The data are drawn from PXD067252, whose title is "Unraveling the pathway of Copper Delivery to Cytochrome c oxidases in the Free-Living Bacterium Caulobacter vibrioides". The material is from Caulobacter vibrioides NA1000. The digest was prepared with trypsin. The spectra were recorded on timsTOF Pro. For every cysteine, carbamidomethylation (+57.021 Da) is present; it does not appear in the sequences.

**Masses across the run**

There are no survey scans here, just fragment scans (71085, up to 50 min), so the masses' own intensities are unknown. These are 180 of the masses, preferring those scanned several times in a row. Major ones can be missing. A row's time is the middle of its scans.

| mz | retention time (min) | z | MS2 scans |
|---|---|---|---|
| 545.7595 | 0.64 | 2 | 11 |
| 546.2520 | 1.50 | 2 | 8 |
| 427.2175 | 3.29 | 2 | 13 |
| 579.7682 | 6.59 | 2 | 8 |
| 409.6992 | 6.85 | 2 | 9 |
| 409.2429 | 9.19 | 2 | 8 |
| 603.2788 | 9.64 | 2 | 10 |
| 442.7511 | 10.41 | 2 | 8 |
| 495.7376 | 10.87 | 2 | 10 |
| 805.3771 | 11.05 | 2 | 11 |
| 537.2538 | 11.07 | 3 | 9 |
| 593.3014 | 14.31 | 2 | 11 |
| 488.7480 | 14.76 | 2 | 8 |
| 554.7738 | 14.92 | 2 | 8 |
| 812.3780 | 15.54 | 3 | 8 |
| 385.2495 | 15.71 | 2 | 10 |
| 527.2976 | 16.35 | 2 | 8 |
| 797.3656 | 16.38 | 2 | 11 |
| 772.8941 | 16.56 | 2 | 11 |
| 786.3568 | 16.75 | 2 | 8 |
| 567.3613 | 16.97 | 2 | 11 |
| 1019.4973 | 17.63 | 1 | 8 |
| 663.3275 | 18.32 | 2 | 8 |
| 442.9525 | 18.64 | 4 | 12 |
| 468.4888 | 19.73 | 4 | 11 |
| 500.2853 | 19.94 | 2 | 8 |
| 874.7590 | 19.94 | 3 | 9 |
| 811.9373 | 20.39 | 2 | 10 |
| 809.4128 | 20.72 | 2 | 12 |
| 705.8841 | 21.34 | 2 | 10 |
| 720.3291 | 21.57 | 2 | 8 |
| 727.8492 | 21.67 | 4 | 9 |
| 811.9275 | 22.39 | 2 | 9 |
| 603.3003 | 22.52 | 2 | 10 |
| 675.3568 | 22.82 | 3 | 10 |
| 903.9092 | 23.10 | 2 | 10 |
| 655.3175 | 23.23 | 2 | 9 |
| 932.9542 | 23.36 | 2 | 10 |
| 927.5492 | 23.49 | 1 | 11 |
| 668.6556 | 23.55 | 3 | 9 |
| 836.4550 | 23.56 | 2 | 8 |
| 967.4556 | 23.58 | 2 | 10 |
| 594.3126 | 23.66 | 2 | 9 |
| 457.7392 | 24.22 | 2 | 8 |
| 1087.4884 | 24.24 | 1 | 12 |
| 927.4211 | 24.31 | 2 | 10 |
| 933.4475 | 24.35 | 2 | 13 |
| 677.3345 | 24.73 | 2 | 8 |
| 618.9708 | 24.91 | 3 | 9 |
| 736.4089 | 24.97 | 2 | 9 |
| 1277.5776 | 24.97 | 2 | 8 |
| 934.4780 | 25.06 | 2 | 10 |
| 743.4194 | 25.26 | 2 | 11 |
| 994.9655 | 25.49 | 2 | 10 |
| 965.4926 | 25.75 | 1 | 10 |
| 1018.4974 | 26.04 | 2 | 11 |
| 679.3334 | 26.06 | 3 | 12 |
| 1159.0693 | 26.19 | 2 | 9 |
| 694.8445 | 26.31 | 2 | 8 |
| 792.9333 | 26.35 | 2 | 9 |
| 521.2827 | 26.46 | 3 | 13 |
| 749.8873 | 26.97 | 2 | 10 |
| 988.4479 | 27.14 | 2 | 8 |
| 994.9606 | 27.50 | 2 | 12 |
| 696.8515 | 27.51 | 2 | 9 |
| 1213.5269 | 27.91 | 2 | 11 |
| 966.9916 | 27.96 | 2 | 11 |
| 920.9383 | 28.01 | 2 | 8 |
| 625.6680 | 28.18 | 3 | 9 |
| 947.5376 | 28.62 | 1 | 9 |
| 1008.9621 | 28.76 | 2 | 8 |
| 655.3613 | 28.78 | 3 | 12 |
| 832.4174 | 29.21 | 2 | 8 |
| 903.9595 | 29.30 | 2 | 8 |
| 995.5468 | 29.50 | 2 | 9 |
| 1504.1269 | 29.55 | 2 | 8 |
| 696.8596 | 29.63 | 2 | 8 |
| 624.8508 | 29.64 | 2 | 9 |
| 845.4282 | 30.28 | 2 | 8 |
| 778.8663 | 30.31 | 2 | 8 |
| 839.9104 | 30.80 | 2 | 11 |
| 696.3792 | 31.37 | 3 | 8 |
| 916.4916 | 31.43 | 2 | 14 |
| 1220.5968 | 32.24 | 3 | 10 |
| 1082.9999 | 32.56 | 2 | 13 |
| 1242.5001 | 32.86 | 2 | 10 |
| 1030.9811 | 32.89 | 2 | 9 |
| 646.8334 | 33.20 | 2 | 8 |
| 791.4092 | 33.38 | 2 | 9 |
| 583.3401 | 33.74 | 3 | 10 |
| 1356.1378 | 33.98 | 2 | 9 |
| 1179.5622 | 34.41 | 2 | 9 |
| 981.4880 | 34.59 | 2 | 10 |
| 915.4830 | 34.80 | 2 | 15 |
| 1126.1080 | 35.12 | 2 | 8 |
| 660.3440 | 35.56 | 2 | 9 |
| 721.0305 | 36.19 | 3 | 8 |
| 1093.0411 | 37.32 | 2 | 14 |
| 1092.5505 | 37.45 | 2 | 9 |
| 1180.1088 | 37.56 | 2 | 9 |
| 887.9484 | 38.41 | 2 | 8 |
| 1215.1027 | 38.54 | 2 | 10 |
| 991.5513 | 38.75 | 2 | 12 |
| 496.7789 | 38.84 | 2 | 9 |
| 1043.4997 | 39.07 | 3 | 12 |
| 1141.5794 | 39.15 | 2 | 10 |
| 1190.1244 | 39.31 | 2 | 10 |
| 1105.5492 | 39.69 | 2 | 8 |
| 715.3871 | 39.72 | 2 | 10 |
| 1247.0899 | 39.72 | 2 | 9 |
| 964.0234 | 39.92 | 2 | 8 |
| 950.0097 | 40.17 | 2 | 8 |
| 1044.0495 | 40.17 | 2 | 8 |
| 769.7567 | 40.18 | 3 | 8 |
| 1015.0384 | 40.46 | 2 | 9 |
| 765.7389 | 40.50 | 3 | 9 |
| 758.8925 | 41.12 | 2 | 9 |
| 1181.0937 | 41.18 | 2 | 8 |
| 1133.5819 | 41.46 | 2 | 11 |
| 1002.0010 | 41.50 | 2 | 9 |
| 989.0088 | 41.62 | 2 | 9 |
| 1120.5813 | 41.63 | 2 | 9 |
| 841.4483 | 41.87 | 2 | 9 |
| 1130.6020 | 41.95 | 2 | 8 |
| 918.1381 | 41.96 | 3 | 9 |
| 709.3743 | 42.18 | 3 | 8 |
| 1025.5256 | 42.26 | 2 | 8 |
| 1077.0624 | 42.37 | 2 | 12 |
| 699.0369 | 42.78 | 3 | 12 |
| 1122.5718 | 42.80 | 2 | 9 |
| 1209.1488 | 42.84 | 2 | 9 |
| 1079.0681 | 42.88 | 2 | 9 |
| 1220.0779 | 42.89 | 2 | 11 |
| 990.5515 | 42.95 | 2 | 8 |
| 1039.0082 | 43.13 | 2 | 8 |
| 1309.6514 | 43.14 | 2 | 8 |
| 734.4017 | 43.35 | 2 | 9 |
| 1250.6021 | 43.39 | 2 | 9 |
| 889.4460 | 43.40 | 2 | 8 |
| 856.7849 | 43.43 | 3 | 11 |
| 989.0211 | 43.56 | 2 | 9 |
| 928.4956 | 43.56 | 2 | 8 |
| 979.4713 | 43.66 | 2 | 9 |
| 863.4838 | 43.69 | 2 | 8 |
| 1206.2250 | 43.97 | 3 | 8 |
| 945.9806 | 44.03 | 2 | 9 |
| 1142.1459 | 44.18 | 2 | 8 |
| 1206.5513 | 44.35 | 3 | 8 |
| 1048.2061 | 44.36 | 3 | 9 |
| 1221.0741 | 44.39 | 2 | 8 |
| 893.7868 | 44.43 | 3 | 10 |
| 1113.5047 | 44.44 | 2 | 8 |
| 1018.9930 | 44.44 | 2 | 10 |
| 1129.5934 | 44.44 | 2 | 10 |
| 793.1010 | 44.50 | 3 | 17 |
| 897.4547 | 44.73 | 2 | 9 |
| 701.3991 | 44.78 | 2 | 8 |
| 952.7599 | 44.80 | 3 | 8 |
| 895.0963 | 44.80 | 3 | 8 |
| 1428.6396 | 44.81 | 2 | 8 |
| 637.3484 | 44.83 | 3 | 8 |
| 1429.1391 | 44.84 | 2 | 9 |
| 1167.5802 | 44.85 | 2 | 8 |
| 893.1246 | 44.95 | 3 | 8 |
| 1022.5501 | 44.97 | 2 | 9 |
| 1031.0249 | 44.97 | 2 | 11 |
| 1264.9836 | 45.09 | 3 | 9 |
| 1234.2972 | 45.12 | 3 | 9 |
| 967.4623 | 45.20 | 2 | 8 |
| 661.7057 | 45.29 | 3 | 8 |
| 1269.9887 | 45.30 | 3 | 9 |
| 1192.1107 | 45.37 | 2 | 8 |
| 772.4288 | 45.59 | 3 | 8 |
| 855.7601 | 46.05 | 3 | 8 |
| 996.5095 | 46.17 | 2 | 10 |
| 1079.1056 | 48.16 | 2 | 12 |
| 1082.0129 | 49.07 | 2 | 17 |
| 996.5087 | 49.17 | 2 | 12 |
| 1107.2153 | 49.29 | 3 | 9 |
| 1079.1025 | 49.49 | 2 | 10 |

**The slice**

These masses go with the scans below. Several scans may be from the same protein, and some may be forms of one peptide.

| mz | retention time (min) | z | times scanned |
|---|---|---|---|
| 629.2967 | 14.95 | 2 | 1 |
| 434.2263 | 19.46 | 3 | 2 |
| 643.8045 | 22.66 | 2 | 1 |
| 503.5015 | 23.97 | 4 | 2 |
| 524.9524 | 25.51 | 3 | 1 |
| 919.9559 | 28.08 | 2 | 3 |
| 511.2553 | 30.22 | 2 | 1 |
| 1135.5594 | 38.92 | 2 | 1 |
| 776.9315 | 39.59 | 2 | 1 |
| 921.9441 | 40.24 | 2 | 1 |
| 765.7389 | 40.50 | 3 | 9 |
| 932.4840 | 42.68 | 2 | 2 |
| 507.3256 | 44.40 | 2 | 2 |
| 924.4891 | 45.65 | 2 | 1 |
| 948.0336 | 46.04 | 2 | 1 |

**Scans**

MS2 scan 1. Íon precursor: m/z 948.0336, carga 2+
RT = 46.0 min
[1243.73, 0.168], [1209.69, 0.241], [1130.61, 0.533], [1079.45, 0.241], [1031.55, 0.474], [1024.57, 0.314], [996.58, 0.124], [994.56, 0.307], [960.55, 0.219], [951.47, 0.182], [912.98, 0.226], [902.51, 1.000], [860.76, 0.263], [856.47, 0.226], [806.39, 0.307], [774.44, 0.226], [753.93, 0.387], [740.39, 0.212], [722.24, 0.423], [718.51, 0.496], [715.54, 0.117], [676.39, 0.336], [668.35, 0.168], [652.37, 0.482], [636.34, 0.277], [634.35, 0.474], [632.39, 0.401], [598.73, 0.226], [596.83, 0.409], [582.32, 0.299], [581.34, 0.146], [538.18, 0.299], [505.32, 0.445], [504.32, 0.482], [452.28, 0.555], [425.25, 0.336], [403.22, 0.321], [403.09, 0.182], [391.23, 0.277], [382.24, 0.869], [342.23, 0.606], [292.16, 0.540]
Assignments: 391.23 is y3; 452.28 is internal PQIL; 504.32 is y4; 505.32 is b5-18; 632.39 is y5; 634.35 is b6-18; 652.37 is b6; 774.44 is y7; 902.51 is y8; 1031.55 is y9; 1130.61 is y10
Top candidate: APQILELVEQAAQIMLK - 90%

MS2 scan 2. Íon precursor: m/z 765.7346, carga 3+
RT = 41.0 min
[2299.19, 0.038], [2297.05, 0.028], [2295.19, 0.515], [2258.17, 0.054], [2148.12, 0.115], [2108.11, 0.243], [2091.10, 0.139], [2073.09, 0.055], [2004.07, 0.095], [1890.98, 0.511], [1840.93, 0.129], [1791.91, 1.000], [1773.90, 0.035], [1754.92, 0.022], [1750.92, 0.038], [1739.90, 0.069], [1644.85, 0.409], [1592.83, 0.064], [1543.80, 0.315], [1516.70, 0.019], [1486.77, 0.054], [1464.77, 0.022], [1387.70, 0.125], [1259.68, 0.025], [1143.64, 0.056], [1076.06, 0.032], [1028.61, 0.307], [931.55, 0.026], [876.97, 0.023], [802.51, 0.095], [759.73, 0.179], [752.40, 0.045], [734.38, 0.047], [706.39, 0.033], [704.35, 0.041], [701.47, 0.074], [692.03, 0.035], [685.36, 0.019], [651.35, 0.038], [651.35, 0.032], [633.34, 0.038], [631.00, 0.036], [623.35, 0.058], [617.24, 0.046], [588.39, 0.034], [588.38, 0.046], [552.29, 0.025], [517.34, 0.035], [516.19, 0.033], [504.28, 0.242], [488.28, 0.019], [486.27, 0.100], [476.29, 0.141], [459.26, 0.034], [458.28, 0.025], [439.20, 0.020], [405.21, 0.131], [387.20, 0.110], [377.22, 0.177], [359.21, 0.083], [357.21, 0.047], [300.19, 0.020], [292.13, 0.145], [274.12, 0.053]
Assignments: 274.12 is b3-18; 292.13 is b3; 300.19 is internal SLV; 357.21 is internal GSLV; 377.22 is a4; 387.20 is b4-18; 405.21 is b4; 476.29 is a5; 486.27 is b5-18; 504.28 is b5; 517.34 is y4; 588.38 is y5; 623.35 is a6; 633.34 is b6-18; 651.35 is b6; 685.36 is y12-18^2; 701.47 is y6; 734.38 is b7-18; 752.40 is b7; 759.73 is precursor-18^3; 802.51 is y7; 931.55 is y8; 1028.61 is y9; 1143.64 is y10; 1387.70 is y12; 1486.77 is y13; 1543.80 is y14; 1644.85 is y15; 1773.90 is y16-18; 1791.91 is y16; 1890.98 is y17; 2004.07 is y18; 2073.09 is y19-18; 2091.10 is y19; 2148.12 is y20; 2295.19 is precursor
Top candidate: FGSLVFTGVEDDPETLATLKR - 99%

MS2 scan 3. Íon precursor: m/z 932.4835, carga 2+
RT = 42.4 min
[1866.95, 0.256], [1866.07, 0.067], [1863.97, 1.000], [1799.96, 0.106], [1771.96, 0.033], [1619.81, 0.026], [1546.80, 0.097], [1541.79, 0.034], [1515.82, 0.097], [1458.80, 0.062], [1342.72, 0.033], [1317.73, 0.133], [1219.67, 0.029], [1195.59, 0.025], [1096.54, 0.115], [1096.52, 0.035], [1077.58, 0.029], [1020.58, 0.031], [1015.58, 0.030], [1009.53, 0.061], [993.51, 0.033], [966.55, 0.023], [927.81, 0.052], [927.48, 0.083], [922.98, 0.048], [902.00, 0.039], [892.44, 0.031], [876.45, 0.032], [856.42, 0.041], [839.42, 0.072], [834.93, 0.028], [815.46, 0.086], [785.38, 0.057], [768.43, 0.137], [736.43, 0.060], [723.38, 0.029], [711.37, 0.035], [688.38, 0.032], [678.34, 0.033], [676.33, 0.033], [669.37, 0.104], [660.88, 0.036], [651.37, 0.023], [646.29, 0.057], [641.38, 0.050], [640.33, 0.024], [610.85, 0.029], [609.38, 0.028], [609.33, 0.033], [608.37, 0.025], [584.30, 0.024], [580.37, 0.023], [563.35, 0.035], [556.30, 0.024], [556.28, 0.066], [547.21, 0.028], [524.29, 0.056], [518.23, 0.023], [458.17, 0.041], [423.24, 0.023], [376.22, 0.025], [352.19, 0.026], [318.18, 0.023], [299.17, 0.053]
Assignments: 318.18 is b3; 556.28 is b5; 641.38 is a6; 651.37 is b6-18; 669.37 is b6; 723.38 is y13^2; 768.43 is b7; 966.55 is b9; 1096.54 is y10; 1195.59 is y11; 1546.80 is y14; 1863.97 is precursor
Top candidate: GFITHLVPTSIFDAM(+15.99)AK - 90%

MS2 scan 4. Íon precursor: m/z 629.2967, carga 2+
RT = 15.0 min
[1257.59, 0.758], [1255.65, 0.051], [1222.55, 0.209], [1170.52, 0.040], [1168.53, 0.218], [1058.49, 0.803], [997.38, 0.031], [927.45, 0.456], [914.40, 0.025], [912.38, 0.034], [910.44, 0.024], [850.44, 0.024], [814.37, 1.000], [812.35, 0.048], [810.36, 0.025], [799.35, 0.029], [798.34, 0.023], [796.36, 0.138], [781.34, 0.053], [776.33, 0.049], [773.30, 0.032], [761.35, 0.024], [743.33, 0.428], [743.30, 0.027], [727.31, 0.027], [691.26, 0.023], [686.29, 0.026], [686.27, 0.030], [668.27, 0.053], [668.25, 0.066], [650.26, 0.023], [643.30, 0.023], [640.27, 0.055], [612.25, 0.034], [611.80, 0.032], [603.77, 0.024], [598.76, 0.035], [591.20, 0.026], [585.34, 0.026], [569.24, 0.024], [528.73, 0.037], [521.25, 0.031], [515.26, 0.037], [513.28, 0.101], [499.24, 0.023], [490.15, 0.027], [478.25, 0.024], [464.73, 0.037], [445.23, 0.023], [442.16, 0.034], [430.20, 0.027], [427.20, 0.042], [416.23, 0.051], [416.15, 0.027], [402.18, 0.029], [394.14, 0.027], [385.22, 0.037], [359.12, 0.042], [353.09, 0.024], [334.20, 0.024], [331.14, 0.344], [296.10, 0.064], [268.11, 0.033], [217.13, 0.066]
Assignments: 331.14 is b3; 359.12 is internal DDQ; 385.22 is y3; 427.20 is b4-17; 515.26 is b5; 727.31 is b7-18; 743.33 is y6; 796.36 is y7-18; 814.37 is y7; 927.45 is y8; 1058.49 is y9; 1168.53 is y10-18; 1257.59 is precursor
Top candidate: AQMIADDQTHK - 99%

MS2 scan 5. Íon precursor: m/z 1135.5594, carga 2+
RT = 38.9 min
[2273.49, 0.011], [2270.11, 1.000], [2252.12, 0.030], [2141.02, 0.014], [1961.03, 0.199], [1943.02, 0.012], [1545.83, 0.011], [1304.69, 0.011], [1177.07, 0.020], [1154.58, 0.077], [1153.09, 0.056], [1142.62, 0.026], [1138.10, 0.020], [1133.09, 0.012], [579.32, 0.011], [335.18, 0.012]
Assignments: 335.18 is y3; 579.32 is b6; 2270.11 is precursor
Top candidate: GALTHVGDGSAGPAPGLFCVAMGK - 60%; something unlisted - 40%

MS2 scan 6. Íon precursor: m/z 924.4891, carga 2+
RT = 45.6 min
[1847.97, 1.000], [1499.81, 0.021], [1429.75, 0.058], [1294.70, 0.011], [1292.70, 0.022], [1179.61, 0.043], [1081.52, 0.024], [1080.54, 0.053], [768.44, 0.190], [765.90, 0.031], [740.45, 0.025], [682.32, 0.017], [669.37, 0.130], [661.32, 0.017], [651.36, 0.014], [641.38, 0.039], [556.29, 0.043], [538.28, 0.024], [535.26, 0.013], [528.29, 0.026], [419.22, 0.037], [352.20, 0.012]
Relative to scan 3, the neutral mass is about 15.99 Da lighter. The peaks in common include scan 3's b5, b6 and b7. Moved by the same mass: scan 3's y10 to 1080.54, y11 to 1179.61.
Assignments: 352.20 is internal ITH; 419.22 is b4; 528.29 is a5; 535.26 is y5; 538.28 is b5-18; 556.29 is b5; 641.38 is a6; 651.36 is b6-18; 661.32 is internal PTSIFD; 669.37 is b6; 682.32 is y6; 740.45 is a7; 765.90 is y14^2; 768.44 is b7; 1080.54 is y10; 1179.61 is y11; 1292.70 is y12; 1429.75 is y13; 1499.81 is b14; 1847.97 is precursor
Top candidate: GFITHLVPTSIFDAMAK - 99%

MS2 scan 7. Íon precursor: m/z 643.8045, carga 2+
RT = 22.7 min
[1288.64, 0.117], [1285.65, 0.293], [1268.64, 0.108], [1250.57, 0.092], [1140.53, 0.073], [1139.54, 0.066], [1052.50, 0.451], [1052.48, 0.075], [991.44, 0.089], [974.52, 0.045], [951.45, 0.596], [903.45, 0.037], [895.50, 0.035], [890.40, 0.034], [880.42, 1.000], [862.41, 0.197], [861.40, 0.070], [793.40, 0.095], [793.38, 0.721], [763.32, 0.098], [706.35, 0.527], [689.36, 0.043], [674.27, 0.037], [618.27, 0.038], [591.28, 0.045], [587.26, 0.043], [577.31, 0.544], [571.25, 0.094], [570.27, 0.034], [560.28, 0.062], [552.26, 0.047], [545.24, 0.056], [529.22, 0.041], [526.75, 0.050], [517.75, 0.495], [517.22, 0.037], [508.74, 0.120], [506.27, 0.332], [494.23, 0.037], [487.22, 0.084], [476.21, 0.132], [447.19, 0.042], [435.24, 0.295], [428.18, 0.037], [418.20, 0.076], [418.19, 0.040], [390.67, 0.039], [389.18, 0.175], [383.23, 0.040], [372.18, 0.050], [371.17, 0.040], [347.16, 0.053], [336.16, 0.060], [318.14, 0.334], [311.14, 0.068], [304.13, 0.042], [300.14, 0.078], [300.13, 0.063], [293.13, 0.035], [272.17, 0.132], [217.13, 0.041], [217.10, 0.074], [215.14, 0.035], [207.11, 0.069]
Assignments: 207.11 is a2; 217.10 is b2-18; 272.17 is y2; 318.14 is b3-18; 336.16 is b3; 389.18 is b4-18; 418.20 is y3-17; 435.24 is y3; 476.21 is b5-18; 494.23 is b5; 506.27 is y4; 517.75 is y10-18^2; 526.75 is y10^2; 560.28 is y5-17; 570.27 is y11^2; 577.31 is y5; 706.35 is y6; 763.32 is b8-18; 793.38 is y7; 862.41 is y8-18; 880.42 is y8; 951.45 is y9; 1052.50 is y10; 1139.54 is y11; 1140.53 is y11 13C
Top candidate: FSTASSEAAYPR - 99%

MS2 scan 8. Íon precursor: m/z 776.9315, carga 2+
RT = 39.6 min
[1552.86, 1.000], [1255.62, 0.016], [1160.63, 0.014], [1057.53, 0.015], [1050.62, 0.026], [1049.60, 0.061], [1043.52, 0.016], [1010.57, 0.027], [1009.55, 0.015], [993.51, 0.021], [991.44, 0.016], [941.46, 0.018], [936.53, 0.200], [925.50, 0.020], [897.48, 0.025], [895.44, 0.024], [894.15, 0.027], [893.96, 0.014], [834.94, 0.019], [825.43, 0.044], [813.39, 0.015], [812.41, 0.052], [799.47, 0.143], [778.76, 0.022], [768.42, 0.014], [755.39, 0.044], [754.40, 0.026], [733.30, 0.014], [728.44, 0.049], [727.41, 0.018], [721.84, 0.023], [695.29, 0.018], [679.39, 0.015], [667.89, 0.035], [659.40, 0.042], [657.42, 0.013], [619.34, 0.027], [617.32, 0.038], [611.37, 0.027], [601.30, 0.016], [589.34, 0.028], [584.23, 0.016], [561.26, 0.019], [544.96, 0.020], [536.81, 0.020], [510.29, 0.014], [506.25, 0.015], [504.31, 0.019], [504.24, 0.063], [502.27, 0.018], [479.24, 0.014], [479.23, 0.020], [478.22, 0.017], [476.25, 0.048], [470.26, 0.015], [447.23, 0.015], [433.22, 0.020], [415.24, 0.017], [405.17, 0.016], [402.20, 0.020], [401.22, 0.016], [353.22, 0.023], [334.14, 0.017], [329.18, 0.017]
Assignments: 334.14 is b3; 405.17 is b4; 476.25 is a5; 504.24 is b5; 589.34 is a6; 617.32 is b6; 667.89 is y13^2; 728.44 is y7; 754.40 is b7; 768.42 is precursor-17^2; 799.47 is y8; 825.43 is b8; 936.53 is y9; 1009.55 is b10; 1049.60 is y10; 1552.86 is precursor
Top candidate: FADAVLHAALAQAVR - 99%

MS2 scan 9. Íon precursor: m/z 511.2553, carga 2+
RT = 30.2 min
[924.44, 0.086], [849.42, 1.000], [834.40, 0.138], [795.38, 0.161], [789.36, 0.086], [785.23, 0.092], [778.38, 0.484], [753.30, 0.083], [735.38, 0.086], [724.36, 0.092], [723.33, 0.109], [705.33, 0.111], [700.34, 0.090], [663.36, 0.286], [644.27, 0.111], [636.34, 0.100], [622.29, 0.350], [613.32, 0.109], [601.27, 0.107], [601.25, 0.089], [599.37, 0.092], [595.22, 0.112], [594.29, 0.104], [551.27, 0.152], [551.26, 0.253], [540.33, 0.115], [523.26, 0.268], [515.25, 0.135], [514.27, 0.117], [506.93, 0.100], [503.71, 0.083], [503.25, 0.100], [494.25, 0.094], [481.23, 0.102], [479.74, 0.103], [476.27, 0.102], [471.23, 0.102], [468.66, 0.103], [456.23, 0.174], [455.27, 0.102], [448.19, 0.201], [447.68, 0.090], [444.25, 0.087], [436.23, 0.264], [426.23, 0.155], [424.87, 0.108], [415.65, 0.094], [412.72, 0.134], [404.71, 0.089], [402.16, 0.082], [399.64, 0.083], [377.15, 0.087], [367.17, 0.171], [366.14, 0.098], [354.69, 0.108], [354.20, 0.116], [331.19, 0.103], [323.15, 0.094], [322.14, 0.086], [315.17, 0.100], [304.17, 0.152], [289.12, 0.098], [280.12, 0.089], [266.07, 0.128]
Assignments: 663.36 is y5; 700.34 is b7; 778.38 is y6; 849.42 is y7
Top candidate: TAADVIEM(+15.99)R - 95%

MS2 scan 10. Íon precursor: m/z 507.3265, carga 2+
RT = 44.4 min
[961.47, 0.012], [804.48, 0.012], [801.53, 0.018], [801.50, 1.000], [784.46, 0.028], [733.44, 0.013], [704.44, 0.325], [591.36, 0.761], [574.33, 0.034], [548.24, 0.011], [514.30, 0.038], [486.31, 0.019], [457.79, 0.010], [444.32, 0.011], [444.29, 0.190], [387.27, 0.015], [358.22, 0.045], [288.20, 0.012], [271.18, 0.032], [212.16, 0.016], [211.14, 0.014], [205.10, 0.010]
Assignments: 205.10 is internal FG; 271.18 is y2-17; 288.20 is y2; 387.27 is y3; 444.29 is y4; 457.79 is y8^2; 514.30 is internal PLFGV; 574.33 is y5-17; 591.36 is y5; 704.44 is y6; 784.46 is y7-17; 801.50 is y7
Top candidate: VIPLFGVIR - 99%

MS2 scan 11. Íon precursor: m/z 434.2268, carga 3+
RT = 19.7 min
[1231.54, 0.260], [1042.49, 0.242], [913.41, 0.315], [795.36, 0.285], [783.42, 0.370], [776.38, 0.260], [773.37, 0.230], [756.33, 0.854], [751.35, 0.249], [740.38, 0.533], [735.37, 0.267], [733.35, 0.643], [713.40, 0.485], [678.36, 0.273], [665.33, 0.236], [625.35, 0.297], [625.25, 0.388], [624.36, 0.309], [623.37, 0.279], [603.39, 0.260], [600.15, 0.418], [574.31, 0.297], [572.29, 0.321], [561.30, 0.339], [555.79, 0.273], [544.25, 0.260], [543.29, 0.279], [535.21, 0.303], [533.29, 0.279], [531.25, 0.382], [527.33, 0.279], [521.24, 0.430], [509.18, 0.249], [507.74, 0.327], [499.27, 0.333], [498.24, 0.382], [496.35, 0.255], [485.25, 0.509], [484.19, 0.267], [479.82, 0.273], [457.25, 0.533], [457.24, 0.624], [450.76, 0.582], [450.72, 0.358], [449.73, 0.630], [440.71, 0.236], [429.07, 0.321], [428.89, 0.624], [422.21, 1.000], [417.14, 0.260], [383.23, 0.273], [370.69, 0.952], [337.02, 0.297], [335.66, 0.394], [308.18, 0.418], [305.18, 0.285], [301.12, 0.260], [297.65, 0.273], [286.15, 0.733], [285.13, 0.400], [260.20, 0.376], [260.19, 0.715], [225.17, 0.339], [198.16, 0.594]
Assignments: 260.20 is y2; 286.15 is b2; 370.69 is b7^2; 422.21 is b4-18; 521.24 is b9^2; 543.29 is y4-18; 561.30 is y4; 625.35 is b6; 733.35 is y6
Top candidate: ERPGKGDWDLK - 98%

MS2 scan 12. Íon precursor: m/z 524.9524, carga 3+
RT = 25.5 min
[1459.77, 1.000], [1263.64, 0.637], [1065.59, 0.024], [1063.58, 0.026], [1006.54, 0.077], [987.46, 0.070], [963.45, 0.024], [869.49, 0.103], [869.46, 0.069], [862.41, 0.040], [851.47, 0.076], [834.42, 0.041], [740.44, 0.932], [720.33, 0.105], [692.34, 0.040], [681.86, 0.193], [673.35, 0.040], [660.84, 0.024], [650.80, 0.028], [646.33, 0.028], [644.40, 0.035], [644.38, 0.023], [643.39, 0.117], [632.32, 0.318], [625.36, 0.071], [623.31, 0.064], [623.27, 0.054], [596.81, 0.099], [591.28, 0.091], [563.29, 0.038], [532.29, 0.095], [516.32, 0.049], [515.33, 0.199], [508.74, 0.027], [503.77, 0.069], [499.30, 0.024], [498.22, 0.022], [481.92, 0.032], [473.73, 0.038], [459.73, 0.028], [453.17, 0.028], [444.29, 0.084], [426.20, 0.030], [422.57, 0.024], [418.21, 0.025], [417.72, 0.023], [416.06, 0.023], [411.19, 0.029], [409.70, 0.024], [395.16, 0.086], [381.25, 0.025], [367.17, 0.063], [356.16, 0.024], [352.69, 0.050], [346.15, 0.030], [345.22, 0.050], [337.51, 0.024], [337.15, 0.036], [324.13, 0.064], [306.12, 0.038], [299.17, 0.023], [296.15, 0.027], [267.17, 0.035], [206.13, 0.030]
Assignments: 306.12 is internal EGH-18; 324.13 is internal EGH; 345.22 is y3; 352.69 is b7^2; 381.25 is b4; 395.16 is internal AEGH; 426.20 is internal EPQA; 444.29 is y4; 453.17 is internal EGHE; 503.77 is y9^2; 515.33 is y5; 532.29 is y10^2; 596.81 is y11^2; 623.31 is y12-18^2; 632.32 is y12^2; 643.39 is y6; 673.35 is y13-17^2; 681.86 is y13^2; 740.44 is y7; 851.47 is y8-18; 869.49 is y8; 1006.54 is y9; 1263.64 is y12; 1459.77 is y14
Top candidate: LPVAEGHEPQAVAVR - 99%

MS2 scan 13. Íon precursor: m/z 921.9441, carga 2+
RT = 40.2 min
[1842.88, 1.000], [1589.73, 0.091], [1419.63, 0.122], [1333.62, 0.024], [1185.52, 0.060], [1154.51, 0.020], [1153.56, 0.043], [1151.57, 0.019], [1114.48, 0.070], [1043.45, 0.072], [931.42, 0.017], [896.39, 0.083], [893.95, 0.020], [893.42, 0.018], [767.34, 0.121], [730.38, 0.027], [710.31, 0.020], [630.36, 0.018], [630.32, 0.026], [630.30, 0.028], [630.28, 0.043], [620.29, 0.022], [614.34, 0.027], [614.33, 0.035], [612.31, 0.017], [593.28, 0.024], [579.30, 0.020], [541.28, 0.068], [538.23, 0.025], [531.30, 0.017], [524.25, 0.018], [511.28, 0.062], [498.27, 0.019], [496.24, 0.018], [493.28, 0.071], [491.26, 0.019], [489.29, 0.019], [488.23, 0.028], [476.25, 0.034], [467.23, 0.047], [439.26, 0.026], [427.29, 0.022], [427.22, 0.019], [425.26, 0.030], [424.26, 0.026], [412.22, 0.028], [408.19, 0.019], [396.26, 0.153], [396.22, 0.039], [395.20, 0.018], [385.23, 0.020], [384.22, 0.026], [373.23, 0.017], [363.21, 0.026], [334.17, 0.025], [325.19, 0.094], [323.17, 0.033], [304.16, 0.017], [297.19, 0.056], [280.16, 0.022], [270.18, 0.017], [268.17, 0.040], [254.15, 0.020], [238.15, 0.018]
Assignments: 254.15 is b3; 270.18 is internal VAV; 297.19 is a4; 304.16 is y2; 325.19 is b4; 396.26 is a5; 424.26 is b5; 467.23 is y3; 493.28 is b6-18; 511.28 is b6; 593.28 is y9^2; 630.28 is y4; 710.31 is y11^2; 767.34 is y5; 893.42 is y15^2; 896.39 is y6; 1043.45 is y7; 1114.48 is y8; 1185.52 is y9; 1419.63 is y11; 1589.73 is y13; 1842.88 is precursor
Top candidate: GPVAVSFAAFEHYYER - 99%

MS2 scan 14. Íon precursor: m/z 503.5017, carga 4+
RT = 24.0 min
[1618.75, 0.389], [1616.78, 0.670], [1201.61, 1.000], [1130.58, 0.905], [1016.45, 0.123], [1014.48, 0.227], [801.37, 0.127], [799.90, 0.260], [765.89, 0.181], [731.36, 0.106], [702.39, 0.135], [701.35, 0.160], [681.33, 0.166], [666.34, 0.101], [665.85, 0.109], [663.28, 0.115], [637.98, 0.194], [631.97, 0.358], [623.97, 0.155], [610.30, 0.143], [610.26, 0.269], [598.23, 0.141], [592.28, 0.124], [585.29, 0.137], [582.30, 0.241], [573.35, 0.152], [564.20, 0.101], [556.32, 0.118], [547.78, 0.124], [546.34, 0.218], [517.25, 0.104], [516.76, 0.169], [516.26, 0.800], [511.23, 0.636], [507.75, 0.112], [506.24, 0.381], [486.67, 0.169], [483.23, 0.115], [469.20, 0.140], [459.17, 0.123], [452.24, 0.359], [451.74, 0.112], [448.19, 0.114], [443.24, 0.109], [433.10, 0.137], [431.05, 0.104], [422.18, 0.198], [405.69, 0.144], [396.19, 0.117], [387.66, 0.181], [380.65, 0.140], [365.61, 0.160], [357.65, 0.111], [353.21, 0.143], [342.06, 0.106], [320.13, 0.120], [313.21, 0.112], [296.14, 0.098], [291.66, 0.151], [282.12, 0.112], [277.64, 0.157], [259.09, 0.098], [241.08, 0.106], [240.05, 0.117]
Assignments: 259.09 is internal EE; 313.21 is y2-18; 405.69 is b9^2; 443.24 is y3-17; 451.74 is y7^2; 459.17 is internal EAEE; 507.75 is y8-17^2; 516.26 is y8^2; 556.32 is y4-17; 573.35 is y4; 582.30 is a7; 585.29 is y16^3; 592.28 is b7-18; 610.30 is b7; 637.98 is y18^3; 681.33 is b8; 701.35 is y12^2; 702.39 is y5; 799.90 is y15-18^2; 1014.48 is y8-17; 1130.58 is y9; 1201.61 is y10; 1616.78 is y15
Top candidate: VTGHSGAAEAVEAEELERR - 99%

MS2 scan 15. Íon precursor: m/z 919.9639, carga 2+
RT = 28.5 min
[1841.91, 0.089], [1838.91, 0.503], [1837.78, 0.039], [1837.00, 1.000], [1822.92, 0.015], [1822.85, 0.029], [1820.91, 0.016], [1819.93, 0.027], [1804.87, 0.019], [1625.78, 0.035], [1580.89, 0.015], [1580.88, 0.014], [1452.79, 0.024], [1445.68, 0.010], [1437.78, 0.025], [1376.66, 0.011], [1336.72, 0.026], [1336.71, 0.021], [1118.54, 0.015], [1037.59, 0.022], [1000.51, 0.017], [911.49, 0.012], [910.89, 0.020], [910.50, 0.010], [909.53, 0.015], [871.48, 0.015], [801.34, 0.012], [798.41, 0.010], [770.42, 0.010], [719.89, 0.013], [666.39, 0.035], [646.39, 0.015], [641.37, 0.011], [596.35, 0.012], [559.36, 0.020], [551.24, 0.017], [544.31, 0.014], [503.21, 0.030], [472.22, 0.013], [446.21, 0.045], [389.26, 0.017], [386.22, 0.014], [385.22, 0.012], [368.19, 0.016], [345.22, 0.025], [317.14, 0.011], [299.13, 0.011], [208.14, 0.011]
Assignments: 345.22 is y3; 503.21 is b5; 559.36 is y5; 798.41 is y16^2; 909.53 is y9; 1037.59 is y10; 1336.71 is y13; 1437.78 is y14; 1838.91 is precursor
Top candidate: DQSATPAMQGGHVTLVAR - 90%
Probably co-isolated: SQTFSTADDNQSAVTIR [z=2] - 551.24 is b5; 646.39 is y6; 1118.54 is y10; 1625.78 is y15

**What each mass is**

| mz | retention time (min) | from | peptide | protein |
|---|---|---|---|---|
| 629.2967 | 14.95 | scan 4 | AQMIADDQTHK | glnE |
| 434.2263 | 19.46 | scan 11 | ERPGKGDWDLK | glnE |
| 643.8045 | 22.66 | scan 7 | FSTASSEAAYPR | C4-dicarboxylate transport protein (A0A0H3C369) |
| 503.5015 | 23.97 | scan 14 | VTGHSGAAEAVEAEELERR | Ferrous iron transport protein A (A0A0H3C4I3) |
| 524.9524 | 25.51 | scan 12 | LPVAEGHEPQAVAVR | glnE |
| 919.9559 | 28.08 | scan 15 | DQSATPAMQGGHVTLVAR | AraC-family transcriptional regulator (A0A0H3CAM3) |
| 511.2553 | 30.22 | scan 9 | TAADVIEM(+15.99)R | glnE |
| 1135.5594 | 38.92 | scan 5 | GALTHVGDGSAGPAPGLFCVAMGK (uncertain) | glnE, if the peptide is right |
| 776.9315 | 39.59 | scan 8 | FADAVLHAALAQAVR | glnE |
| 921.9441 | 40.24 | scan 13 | GPVAVSFAAFEHYYER | glnE |
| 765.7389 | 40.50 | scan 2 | FGSLVFTGVEDDPETLATLKR | glnE |
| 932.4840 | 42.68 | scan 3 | GFITHLVPTSIFDAM(+15.99)AK | C4-dicarboxylate transport protein (A0A0H3C369) |
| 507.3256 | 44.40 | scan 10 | VIPLFGVIR | C4-dicarboxylate transport protein (A0A0H3C369) |
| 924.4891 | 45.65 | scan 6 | GFITHLVPTSIFDAMAK | C4-dicarboxylate transport protein (A0A0H3C369) |
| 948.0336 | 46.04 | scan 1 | APQILELVEQAAQIMLK | C4-dicarboxylate transport protein (A0A0H3C369) |

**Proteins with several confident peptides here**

- Scans 1, 3, 6, 7 and 10: 4 peptides of C4-dicarboxylate transport protein (CCNA_00264, A0A0H3C369). These scans cover residues 132-148, 172-188, 250-258 and 265-276 of its 417 residues.
- Scans 2, 4, 8, 9, 11, 12 and 13: 7 peptides of Bifunctional glutamine synthetase adenylyltransferase/adenylyl-removing enzyme (glnE, Q9A4S7). These scans cover residues 161-175, 227-241, 426-436, 488-508, 783-798, 842-850 and 856-866 of its 986 residues. Scan 5 may belong here too.